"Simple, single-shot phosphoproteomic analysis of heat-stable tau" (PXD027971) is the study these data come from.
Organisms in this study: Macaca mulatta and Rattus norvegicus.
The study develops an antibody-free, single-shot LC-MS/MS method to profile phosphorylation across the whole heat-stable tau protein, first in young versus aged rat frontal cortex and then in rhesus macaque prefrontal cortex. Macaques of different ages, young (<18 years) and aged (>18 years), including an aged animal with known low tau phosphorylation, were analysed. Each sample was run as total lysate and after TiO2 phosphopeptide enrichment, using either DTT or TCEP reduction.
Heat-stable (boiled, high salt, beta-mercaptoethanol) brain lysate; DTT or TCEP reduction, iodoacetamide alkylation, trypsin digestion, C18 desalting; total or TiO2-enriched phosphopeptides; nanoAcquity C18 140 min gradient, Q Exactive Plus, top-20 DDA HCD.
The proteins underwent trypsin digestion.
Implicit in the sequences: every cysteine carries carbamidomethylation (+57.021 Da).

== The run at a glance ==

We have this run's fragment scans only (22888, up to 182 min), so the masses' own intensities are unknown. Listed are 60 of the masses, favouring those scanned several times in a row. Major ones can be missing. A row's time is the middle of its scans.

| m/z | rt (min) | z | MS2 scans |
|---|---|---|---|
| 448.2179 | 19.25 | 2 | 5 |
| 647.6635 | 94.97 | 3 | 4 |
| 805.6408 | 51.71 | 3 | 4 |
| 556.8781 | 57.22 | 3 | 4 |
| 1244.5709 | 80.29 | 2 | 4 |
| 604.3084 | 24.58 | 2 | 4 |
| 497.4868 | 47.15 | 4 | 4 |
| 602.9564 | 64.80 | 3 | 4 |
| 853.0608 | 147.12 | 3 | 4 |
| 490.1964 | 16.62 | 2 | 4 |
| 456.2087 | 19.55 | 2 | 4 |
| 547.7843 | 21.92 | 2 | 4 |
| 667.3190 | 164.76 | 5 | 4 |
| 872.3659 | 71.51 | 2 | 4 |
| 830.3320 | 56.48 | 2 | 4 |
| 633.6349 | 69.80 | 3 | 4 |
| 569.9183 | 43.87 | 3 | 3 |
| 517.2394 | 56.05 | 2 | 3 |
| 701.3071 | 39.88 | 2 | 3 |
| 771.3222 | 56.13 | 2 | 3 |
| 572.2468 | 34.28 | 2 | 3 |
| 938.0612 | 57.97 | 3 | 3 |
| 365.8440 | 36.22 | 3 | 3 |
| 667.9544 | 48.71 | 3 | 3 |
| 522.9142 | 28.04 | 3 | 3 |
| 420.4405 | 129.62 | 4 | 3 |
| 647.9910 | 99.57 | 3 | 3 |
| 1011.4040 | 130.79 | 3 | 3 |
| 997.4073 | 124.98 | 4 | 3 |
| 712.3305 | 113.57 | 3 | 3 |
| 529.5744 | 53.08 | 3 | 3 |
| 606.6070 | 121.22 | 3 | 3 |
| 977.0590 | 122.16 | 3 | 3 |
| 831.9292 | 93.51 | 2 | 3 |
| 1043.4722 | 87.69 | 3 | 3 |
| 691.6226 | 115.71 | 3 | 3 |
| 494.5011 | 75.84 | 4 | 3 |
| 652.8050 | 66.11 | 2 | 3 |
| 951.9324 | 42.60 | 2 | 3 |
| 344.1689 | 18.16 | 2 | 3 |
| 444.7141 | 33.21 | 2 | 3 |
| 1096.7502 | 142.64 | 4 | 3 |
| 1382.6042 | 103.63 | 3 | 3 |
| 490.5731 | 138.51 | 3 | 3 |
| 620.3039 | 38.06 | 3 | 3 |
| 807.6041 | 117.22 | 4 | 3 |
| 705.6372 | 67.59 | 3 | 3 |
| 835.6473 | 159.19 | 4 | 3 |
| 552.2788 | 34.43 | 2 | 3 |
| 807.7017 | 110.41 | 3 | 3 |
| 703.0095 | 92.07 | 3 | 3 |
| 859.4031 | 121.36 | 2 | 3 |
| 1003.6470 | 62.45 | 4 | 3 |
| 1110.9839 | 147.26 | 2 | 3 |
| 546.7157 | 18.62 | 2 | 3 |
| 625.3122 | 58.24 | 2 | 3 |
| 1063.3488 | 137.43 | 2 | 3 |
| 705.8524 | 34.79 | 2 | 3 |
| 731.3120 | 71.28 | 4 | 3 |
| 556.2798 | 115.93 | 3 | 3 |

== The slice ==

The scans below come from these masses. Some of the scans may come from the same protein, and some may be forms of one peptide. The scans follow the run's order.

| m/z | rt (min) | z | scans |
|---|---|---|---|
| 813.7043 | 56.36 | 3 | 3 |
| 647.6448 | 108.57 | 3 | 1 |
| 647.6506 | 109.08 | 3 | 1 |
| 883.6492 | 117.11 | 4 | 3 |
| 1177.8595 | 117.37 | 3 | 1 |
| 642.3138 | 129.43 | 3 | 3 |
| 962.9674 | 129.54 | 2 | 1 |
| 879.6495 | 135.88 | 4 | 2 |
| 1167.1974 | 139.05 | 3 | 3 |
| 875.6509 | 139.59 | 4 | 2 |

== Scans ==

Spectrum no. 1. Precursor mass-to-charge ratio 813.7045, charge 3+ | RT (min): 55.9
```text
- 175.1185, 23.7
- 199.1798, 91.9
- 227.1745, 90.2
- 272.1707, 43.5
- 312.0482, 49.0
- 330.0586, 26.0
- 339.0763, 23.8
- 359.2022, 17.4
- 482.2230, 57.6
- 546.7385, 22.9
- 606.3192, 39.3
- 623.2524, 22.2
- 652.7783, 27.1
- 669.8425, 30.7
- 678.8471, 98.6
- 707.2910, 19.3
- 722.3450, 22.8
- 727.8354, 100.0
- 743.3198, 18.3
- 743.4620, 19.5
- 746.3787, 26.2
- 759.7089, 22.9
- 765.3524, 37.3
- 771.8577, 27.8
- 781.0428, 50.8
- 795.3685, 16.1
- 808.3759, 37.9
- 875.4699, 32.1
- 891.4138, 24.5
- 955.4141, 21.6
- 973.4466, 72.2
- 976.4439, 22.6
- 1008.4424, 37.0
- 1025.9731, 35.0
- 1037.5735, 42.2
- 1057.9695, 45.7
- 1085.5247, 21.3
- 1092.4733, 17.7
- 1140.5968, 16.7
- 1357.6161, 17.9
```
Proposed peptide: ILVSSSRPQS[+79.9663]PDHM[+15.9949]SDASVSSR (confidence 35%) / ILVS[+79.9663]SSRPQSPDHM[+15.9949]SDASVSSR (confidence 25%) / ILVSS[+79.9663]SRPQSPDHM[+15.9949]SDASVSSR (confidence 15%) / ILVSSS[+79.9663]RPQSPDHM[+15.9949]SDASVSSR (confidence 10%)
Too few site-determining ions to place the modification firmly.
Protein: CRACD like (Cracdl, A0A8I6AQQ3, Rattus norvegicus)
Ion assignments (top candidate): y(1) (175.1185), a(2) (199.1798), b(2) (227.1745), y(10)++ (546.7385), y(6) (606.3192), y(12)++ (652.7783), precursor-H3PO4+++ (781.0428), y(8) (808.3759), y(9)-CH4SO (891.4138), y(9) (955.4141), y(19)-H3PO4++ (1008.4424), b(10)-H3PO4 (1037.5735), y(20)-H3PO4++ (1057.9695), y(10) (1092.4733)

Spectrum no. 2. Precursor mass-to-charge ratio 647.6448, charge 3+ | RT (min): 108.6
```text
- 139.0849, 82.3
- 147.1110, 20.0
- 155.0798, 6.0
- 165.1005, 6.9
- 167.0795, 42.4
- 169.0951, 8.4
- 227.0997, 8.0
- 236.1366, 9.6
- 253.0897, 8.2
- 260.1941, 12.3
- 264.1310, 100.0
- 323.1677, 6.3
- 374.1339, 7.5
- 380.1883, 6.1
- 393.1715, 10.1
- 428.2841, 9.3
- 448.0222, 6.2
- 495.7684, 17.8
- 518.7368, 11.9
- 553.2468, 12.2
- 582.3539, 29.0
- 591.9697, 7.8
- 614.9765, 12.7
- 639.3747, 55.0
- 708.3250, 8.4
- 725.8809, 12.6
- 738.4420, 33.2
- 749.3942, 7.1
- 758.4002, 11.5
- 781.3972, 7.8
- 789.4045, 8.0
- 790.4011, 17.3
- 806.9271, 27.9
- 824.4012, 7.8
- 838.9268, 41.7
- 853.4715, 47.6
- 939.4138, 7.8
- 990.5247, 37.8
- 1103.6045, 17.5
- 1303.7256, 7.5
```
Proposed peptide: S[+79.9663]PPEM[+15.9949]SLLHDVGPGPAIK (confidence 99%)
Protein: CRACD like (Cracdl, A0A8I6AQQ3, Rattus norvegicus)
Ion assignments: y(1) (147.1110), GP internal (155.0798), b(2)-H3PO4 (167.0795), PA internal (169.0951), PE internal (227.0997), HD internal (253.0897), y(2) (260.1941), b(3)-H3PO4 (264.1310), PGPA internal (323.1677), PEM[+15.9949] internal (374.1339), b(4)-H3PO4 (393.1715), y(4) (428.2841), y(10)++ (495.7684), b(10)-H3PO4++ (553.2468), y(6) (582.3539), y(17)+++ (591.9697), precursor-H3PO4+++ (614.9765), y(7) (639.3747), b(14)-H3PO4++ (708.3250), y(14)++ (725.8809), y(8) (738.4420), y(15)-CH4SO++ (758.4002), y(15)-H2O++ (781.3972), y(15)++ (790.4011), y(16)-CH4SO++ (806.9271), y(16)++ (838.9268), y(9) (853.4715), y(10) (990.5247), y(11) (1103.6045), y(13) (1303.7256)

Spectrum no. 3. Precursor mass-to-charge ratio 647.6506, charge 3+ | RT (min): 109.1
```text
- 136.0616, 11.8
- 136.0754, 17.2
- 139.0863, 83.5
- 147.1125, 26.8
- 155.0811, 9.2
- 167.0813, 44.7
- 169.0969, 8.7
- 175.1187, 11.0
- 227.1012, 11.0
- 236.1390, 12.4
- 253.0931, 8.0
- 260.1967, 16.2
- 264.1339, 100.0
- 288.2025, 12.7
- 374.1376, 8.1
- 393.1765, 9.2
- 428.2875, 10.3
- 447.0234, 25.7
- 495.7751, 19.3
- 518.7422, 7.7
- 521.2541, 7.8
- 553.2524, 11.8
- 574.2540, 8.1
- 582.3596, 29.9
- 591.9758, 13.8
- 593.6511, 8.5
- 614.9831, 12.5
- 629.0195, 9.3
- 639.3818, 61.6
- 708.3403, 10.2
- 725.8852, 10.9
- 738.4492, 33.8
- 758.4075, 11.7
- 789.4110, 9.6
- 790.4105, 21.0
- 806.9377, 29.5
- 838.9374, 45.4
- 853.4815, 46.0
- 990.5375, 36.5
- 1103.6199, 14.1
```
Same precursor as scan 2. Shared peaks include that scan's y(9), y(10), y(10)++, y(11), y(14)++, y(15)++, y(16)++ and y(17)+++.
Proposed peptide: S[+79.9663]PPEM[+15.9949]SLLHDVGPGPAIK (confidence 90%)
Protein: CRACD like (Cracdl, A0A8I6AQQ3, Rattus norvegicus)
Ion assignments: y(1) (147.1125), GP internal (155.0811), b(2)-H3PO4 (167.0813), PA internal (169.0969), PE internal (227.1012), HD internal (253.0931), y(2) (260.1967), b(3)-H3PO4 (264.1339), PEM[+15.9949] internal (374.1376), b(4)-H3PO4 (393.1765), y(4) (428.2875), y(10)++ (495.7751), b(10)-H3PO4++ (553.2524), PEM[+15.9949]SL internal (574.2540), y(6) (582.3596), y(17)+++ (591.9758), precursor-H3PO4+++ (614.9831), y(7) (639.3818), b(14)-H3PO4++ (708.3403), y(14)++ (725.8852), y(8) (738.4492), y(15)-CH4SO++ (758.4075), y(15)++ (790.4105), y(16)-CH4SO++ (806.9377), y(16)++ (838.9374), y(9) (853.4815), y(10) (990.5375), y(11) (1103.6199)

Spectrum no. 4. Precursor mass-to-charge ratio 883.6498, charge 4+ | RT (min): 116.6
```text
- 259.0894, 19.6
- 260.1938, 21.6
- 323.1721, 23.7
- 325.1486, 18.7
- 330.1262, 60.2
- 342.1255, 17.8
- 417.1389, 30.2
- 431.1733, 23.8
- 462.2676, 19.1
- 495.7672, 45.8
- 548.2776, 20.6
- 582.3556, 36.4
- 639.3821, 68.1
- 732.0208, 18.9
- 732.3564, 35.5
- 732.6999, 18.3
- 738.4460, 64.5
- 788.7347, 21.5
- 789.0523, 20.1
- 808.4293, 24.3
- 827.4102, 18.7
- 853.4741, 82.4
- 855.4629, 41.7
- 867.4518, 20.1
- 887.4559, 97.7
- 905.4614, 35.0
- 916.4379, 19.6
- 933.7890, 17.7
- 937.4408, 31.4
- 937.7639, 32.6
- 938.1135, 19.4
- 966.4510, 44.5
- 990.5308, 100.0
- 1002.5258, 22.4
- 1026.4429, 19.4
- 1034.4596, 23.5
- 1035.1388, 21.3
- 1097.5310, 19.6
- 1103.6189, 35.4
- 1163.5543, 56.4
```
Against scan 3, this peptide measures about 1590.64 Da heavier. The peaks in common include scan 3's y(2), y(6), y(7), y(8), y(9), y(10), y(10)++ and y(11).
Proposed peptide: AEETGM[+15.9949]SSEDDGLPRS[+79.9663]PPEM[+15.9949]SLLHDVGPGPAIK (confidence 80%) / something unlisted (confidence 20%)
Protein: CRACD like (Cracdl, A0A8I6AQQ3, Rattus norvegicus), if the peptide is right
Ion assignments: EE internal (259.0894), y(2) (260.1938), b(3) (330.1262), b(4) (431.1733), y(10)++ (495.7672), y(6) (582.3556), y(7) (639.3821), y(20)+++ (732.0208), y(20)+++ isotope (732.3564), y(8) (738.4460), y(22)+++ (788.7347), y(9) (853.4741), y(17)-CH4SO++ (855.4629), y(17)++ (887.4559), y(26)+++ (937.4408), y(27)+++ (966.4510), y(10) (990.5308), y(29)+++ (1034.4596), y(20)++ (1097.5310), y(11) (1103.6189)

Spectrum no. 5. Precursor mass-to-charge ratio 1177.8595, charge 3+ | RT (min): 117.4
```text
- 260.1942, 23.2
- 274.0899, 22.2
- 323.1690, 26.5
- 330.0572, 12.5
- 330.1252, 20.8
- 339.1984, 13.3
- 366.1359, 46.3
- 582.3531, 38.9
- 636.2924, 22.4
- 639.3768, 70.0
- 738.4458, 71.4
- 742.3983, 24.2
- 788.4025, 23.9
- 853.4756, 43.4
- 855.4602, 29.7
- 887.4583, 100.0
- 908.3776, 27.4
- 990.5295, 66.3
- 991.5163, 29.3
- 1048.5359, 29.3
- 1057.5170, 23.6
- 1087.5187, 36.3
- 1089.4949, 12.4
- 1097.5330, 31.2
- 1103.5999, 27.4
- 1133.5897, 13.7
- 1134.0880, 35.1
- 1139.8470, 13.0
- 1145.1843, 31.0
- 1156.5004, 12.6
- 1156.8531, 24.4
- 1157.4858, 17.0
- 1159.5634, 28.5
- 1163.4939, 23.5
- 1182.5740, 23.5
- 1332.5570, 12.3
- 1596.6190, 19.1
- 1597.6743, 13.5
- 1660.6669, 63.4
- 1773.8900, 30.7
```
Compared with scan 3, this peptide measures about 1590.63 Da heavier. Shared peaks include that scan's y(2), y(6), y(7), y(8), y(9), y(10) and y(11).
Proposed peptide: AEETGM[+15.9949]SSEDDGLPRS[+79.9663]PPEM[+15.9949]SLLHDVGPGPAIK (confidence 85%) / something unlisted (confidence 15%)
Protein: CRACD like (Cracdl, A0A8I6AQQ3, Rattus norvegicus)
Ion assignments: y(2) (260.1942), PGPA internal (323.1690), b(3) (330.1252), GPAI internal (339.1984), y(6) (582.3531), y(7) (639.3768), y(8) (738.4458), y(9) (853.4756), y(17)-CH4SO++ (855.4602), y(17)++ (887.4583), y(10) (990.5295), y(20)-H3PO4++ (1048.5359), y(20)++ (1097.5330), y(11) (1103.5999), y(22)-H3PO4++ (1133.5897), y(22)-H3PO4++ isotope (1134.0880), precursor-H3PO4+++ (1145.1843), y(22)++ (1182.5740), b(16)-H3PO4 (1660.6669), y(17) (1773.8900)

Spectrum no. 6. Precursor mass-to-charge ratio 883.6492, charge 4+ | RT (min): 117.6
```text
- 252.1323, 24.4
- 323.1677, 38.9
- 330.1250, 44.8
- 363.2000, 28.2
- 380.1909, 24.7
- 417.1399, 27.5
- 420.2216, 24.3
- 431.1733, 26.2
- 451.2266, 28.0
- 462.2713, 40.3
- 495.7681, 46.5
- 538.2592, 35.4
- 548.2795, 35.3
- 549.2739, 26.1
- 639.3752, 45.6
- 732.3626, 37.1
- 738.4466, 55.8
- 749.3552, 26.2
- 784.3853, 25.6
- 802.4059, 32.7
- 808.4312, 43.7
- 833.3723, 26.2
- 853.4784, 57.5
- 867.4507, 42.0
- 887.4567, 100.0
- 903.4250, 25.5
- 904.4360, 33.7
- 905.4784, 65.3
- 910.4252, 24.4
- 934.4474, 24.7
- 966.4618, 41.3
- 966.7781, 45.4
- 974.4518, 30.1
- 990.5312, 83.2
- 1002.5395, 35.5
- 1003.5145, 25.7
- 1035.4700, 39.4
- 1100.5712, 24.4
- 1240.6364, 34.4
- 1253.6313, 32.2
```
Same neutral mass as scan 5, in a different charge state and at about the same time. The peaks in common include that scan's b(3), y(7), y(8), y(9), y(10) and y(17)++.
Proposed peptide: AEETGM[+15.9949]SSEDDGLPRS[+79.9663]PPEM[+15.9949]SLLHDVGPGPAIK (confidence 50%) / AEETGM[+15.9949]S[+79.9663]SEDDGLPRSPPEM[+15.9949]SLLHDVGPGPAIK (confidence 20%) / AEETGM[+15.9949]SS[+79.9663]EDDGLPRSPPEM[+15.9949]SLLHDVGPGPAIK (confidence 15%) / something unlisted (confidence 15%)
Too few site-determining ions to place the modification firmly.
Protein: CRACD like (Cracdl, A0A8I6AQQ3, Rattus norvegicus)
Ion assignments (top candidate): PGP internal (252.1323), PGPA internal (323.1677), b(3) (330.1250), b(4) (431.1733), y(10)++ (495.7681), y(7) (639.3752), y(8) (738.4466), y(9) (853.4784), y(17)++ (887.4567), y(10) (990.5312)

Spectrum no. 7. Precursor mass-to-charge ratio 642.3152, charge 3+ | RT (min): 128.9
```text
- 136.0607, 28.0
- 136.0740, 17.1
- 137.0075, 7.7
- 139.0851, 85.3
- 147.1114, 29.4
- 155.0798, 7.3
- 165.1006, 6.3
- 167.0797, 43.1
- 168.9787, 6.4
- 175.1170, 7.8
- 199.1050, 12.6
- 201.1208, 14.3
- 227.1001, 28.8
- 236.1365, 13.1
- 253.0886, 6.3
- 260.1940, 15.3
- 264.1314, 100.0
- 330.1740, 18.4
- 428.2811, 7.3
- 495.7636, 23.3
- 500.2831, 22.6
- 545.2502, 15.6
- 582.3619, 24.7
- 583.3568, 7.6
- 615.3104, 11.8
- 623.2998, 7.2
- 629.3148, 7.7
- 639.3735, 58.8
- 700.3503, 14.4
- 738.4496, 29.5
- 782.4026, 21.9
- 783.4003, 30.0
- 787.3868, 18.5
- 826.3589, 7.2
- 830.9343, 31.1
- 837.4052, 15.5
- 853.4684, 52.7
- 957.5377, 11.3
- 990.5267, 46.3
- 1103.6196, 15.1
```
Relative to scan 2, the neutral mass is about 15.99 Da lighter. Recurring here: scan 2's y(4), y(6), y(7), y(8), y(9), y(10), y(10)++ and y(11). Moved by the same mass, divided by the ion's charge: that scan's y(15)++ to 782.4026, y(16)++ to 830.9343.
Proposed peptide: S[+79.9663]PPEMSLLHDVGPGPAIK (confidence 99%)
Protein: CRACD like (Cracdl, A0A8I6AQQ3, Rattus norvegicus)
Ion assignments: y(1) (147.1114), GP internal (155.0798), b(2)-H3PO4 (167.0797), PE-CO internal (199.1050), SL internal (201.1208), PE internal (227.1001), HD internal (253.0886), y(2) (260.1940), b(3)-H3PO4 (264.1314), y(4) (428.2811), y(10)++ (495.7636), b(10)-H3PO4++ (545.2502), y(6) (582.3619), b(12)-H3PO4++ (623.2998), y(7) (639.3735), y(8) (738.4496), y(15)++ (782.4026), y(16)++ (830.9343), b(8)-H3PO4 (837.4052), y(9) (853.4684), y(10) (990.5267), y(11) (1103.6196)

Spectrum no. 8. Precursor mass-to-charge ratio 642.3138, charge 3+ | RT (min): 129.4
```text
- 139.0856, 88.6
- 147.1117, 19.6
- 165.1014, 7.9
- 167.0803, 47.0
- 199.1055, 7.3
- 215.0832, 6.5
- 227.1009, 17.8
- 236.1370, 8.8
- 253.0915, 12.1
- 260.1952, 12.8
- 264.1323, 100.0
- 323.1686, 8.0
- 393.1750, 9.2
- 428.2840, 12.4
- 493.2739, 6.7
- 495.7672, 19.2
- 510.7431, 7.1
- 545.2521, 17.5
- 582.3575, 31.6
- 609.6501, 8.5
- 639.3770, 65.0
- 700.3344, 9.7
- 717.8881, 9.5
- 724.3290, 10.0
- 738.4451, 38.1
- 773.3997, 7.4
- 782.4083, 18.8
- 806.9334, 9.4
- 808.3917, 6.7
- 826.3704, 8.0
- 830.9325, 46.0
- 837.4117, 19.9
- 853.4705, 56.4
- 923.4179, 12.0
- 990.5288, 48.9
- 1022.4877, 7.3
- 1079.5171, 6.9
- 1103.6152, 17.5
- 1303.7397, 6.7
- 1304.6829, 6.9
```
Same precursor as scan 7. Shared peaks include scan 7's y(7), y(8), y(9), y(10), y(10)++, y(11), y(15)++ and y(16)++.
Proposed peptide: S[+79.9663]PPEMSLLHDVGPGPAIK (confidence 99%)
Protein: CRACD like (Cracdl, A0A8I6AQQ3, Rattus norvegicus)
Ion assignments: y(1) (147.1117), b(2)-H3PO4 (167.0803), PE-CO internal (199.1055), PE internal (227.1009), HD internal (253.0915), y(2) (260.1952), b(3)-H3PO4 (264.1323), PGPA internal (323.1686), b(4)-H3PO4 (393.1750), y(4) (428.2840), y(10)++ (495.7672), b(10)-H3PO4++ (545.2521), y(6) (582.3575), precursor-H3PO4+++ (609.6501), y(7) (639.3770), b(14)-H3PO4++ (700.3344), y(14)++ (717.8881), b(7)-H3PO4 (724.3290), y(8) (738.4451), y(15)-H2O++ (773.3997), y(15)++ (782.4083), y(16)++ (830.9325), b(8)-H3PO4 (837.4117), y(9) (853.4705), y(10) (990.5288), y(11) (1103.6152)

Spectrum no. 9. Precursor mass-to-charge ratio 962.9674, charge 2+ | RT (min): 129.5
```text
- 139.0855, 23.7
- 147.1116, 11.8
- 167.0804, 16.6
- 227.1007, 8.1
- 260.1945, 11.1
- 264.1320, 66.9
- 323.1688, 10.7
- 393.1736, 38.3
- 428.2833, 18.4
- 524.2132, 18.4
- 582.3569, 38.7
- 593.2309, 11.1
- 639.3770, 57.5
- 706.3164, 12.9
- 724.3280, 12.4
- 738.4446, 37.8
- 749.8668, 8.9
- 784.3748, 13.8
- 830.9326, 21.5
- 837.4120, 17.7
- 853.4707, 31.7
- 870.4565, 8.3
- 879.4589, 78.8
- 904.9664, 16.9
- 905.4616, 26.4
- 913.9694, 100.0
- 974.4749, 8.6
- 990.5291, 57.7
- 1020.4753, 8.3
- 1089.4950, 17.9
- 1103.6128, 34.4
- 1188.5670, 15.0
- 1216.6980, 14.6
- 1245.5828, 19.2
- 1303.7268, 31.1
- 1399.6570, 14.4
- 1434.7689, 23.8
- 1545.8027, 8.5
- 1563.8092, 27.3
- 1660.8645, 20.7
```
Same neutral mass as scan 8, in a different charge state and at about the same time. The peaks in common include scan 8's y(4), y(6), y(7), y(8), y(9), y(10), y(11) and y(16)++.
Proposed peptide: S[+79.9663]PPEMSLLHDVGPGPAIK (confidence 99%)
Protein: CRACD like (Cracdl, A0A8I6AQQ3, Rattus norvegicus)
Ion assignments: y(1) (147.1116), b(2)-H3PO4 (167.0804), PE internal (227.1007), y(2) (260.1945), b(3)-H3PO4 (264.1320), PGPA internal (323.1688), b(4)-H3PO4 (393.1736), y(4) (428.2833), b(5)-H3PO4 (524.2132), y(6) (582.3569), y(7) (639.3770), b(7)-H3PO4 (724.3280), y(8) (738.4446), b(16)-H3PO4++ (784.3748), y(16)++ (830.9326), b(8)-H3PO4 (837.4120), y(9) (853.4707), y(17)-H2O++ (870.4565), y(17)++ (879.4589), precursor-H3PO4++ (913.9694), b(9)-H3PO4 (974.4749), y(10) (990.5291), b(10)-H3PO4 (1089.4950), y(11) (1103.6128), b(11)-H3PO4 (1188.5670), y(12) (1216.6980), b(12)-H3PO4 (1245.5828), y(13) (1303.7268), b(14)-H3PO4 (1399.6570), y(14) (1434.7689), y(15)-H2O (1545.8027), y(15) (1563.8092), y(16) (1660.8645)

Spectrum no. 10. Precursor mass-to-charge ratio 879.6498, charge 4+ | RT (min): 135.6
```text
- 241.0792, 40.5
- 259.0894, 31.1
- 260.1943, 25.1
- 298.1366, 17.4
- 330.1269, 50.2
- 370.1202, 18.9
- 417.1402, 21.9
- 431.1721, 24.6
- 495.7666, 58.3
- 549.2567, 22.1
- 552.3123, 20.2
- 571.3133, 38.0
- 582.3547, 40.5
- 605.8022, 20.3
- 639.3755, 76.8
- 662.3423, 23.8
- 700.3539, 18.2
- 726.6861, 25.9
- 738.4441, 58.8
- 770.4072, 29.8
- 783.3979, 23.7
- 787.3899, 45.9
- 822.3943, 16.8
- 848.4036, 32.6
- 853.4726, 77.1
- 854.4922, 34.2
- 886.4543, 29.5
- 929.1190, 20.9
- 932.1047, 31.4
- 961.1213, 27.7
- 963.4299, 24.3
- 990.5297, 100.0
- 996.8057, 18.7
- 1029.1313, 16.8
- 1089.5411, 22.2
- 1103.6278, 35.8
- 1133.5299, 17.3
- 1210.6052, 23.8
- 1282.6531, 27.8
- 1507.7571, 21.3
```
Against scan 5, the neutral mass is about 15.99 Da lighter. Recurring here: scan 5's b(3), y(2), y(6), y(7), y(8), y(9) and y(10). Shifted by that mass, divided by the ion's charge: scan 5's y(20)++ to 1089.5411.
Proposed peptide: AEETGM[+15.9949]SSEDDGLPRS[+79.9663]PPEMSLLHDVGPGPAIK (confidence 50%) / AEETGMSSEDDGLPRS[+79.9663]PPEM[+15.9949]SLLHDVGPGPAIK (confidence 20%) / AEETGM[+15.9949]SSEDDGLPRSPPEMS[+79.9663]LLHDVGPGPAIK (confidence 10%) / something unlisted (confidence 20%)
Too few site-determining ions to place the modification firmly.
Protein: CRACD like (Cracdl, A0A8I6AQQ3, Rattus norvegicus)
Ion assignments (top candidate): EE-H2O internal (241.0792), EE internal (259.0894), y(2) (260.1943), b(3) (330.1269), b(4) (431.1721), y(10)++ (495.7666), y(11)++ (552.3123), y(6) (582.3547), y(7) (639.3755), y(20)+++ (726.6861), y(8) (738.4441), y(22)+++ (783.3979), y(9) (853.4726), y(26)+++ (932.1047), y(27)+++ (961.1213), y(10) (990.5297), y(29)+++ (1029.1313), y(20)++ (1089.5411), y(11) (1103.6278)

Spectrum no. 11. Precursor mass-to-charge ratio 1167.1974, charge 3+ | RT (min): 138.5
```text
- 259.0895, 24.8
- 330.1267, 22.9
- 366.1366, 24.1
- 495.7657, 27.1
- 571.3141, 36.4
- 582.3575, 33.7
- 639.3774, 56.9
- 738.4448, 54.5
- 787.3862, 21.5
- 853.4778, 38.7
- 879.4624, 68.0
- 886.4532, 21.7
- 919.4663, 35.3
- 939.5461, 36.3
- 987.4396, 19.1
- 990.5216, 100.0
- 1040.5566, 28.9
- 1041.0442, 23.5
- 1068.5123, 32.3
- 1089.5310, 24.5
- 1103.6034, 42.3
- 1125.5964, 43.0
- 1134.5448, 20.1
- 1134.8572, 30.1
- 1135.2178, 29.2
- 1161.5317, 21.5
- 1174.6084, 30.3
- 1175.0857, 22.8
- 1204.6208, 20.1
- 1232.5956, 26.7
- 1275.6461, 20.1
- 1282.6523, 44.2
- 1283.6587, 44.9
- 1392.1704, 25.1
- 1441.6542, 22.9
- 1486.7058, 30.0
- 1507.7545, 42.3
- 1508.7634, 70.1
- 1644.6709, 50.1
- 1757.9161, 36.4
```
Against scan 5, this peptide measures about 31.99 Da lighter. The peaks in common include that scan's b(3), y(6), y(7), y(8), y(9), y(10) and y(11).
Proposed peptide: AEETGMSSEDDGLPRS[+79.9663]PPEMSLLHDVGPGPAIK (confidence 90%)
Protein: CRACD like (Cracdl, A0A8I6AQQ3, Rattus norvegicus)
Ion assignments: EE internal (259.0895), b(3) (330.1267), y(10)++ (495.7657), y(6) (582.3575), y(7) (639.3774), y(8) (738.4448), y(9) (853.4778), y(17)++ (879.4624), y(10) (990.5216), y(20)-H3PO4++ (1040.5566), y(20)++ (1089.5310), y(11) (1103.6034), y(22)-H3PO4++ (1125.5964), precursor-H3PO4+++ (1134.5448), precursor-NH3+++ (1161.5317), y(22)++ (1174.6084), y(27)-H3PO4++ (1392.1704), b(16)-H3PO4 (1644.6709), y(17) (1757.9161)

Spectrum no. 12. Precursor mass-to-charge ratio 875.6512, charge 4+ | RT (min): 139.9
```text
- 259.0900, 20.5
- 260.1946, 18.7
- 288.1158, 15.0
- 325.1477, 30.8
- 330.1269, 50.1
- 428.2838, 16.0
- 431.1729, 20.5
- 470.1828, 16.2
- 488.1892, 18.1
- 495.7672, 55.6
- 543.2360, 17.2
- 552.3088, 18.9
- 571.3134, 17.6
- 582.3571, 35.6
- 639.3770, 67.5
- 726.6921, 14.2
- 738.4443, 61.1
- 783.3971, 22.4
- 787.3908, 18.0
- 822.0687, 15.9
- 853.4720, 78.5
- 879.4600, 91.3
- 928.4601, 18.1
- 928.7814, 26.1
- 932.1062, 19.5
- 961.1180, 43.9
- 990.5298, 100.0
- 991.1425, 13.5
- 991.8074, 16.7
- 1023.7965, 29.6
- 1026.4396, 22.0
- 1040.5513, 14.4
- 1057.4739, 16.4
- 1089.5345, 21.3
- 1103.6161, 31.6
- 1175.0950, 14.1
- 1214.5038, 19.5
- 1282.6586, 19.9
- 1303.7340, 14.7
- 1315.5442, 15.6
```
The same neutral mass as scan 11, at another charge. The peaks in common include that scan's y(7), y(8), y(9), y(10), y(10)++, y(11), y(17)++ and y(20)++.
Proposed peptide: AEETGMSSEDDGLPRS[+79.9663]PPEMSLLHDVGPGPAIK (confidence 98%)
Protein: CRACD like (Cracdl, A0A8I6AQQ3, Rattus norvegicus)
Ion assignments: EE internal (259.0900), y(2) (260.1946), ETG internal (288.1158), b(3) (330.1269), y(4) (428.2838), b(4) (431.1729), b(5)-H2O (470.1828), b(5) (488.1892), y(10)++ (495.7672), y(11)++ (552.3088), y(6) (582.3571), y(7) (639.3770), y(20)+++ (726.6921), y(8) (738.4443), y(22)+++ (783.3971), y(9) (853.4720), y(17)++ (879.4600), y(26)+++ (932.1062), y(27)+++ (961.1180), y(10) (990.5298), y(29)+++ (1023.7965), y(20)-H3PO4++ (1040.5513), y(30)+++ (1057.4739), y(20)++ (1089.5345), y(11) (1103.6161), y(13) (1303.7340), b(24)-NH3++ (1315.5442)

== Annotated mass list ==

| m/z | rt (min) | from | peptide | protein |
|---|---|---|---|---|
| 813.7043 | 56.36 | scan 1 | ILVSSSRPQS[+79.9663]PDHM[+15.9949]SDASVSSR (site uncertain) | Cracdl |
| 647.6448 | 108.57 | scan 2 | S[+79.9663]PPEM[+15.9949]SLLHDVGPGPAIK | Cracdl |
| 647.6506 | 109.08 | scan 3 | S[+79.9663]PPEM[+15.9949]SLLHDVGPGPAIK | Cracdl |
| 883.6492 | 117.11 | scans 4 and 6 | AEETGM[+15.9949]SSEDDGLPRS[+79.9663]PPEM[+15.9949]SLLHDVGPGPAIK (uncertain) | Cracdl, if the peptide is right |
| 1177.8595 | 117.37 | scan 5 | AEETGM[+15.9949]SSEDDGLPRS[+79.9663]PPEM[+15.9949]SLLHDVGPGPAIK | Cracdl |
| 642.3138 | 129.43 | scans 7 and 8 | S[+79.9663]PPEMSLLHDVGPGPAIK | Cracdl |
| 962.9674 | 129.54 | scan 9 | S[+79.9663]PPEMSLLHDVGPGPAIK | Cracdl |
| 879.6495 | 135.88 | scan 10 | AEETGM[+15.9949]SSEDDGLPRS[+79.9663]PPEMSLLHDVGPGPAIK (site uncertain) | Cracdl |
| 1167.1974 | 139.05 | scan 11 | AEETGMSSEDDGLPRS[+79.9663]PPEMSLLHDVGPGPAIK | Cracdl |
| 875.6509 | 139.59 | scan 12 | AEETGMSSEDDGLPRS[+79.9663]PPEMSLLHDVGPGPAIK | Cracdl |

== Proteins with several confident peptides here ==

- Scans 1, 2, 3, 5, 6, 7, 8, 9, 10, 11 and 12: 3 peptides of CRACD like (Cracdl, A0A8I6AQQ3, Rattus norvegicus). These scans cover residues 174-228 of its 1160 residues. Scan 4 may belong here too.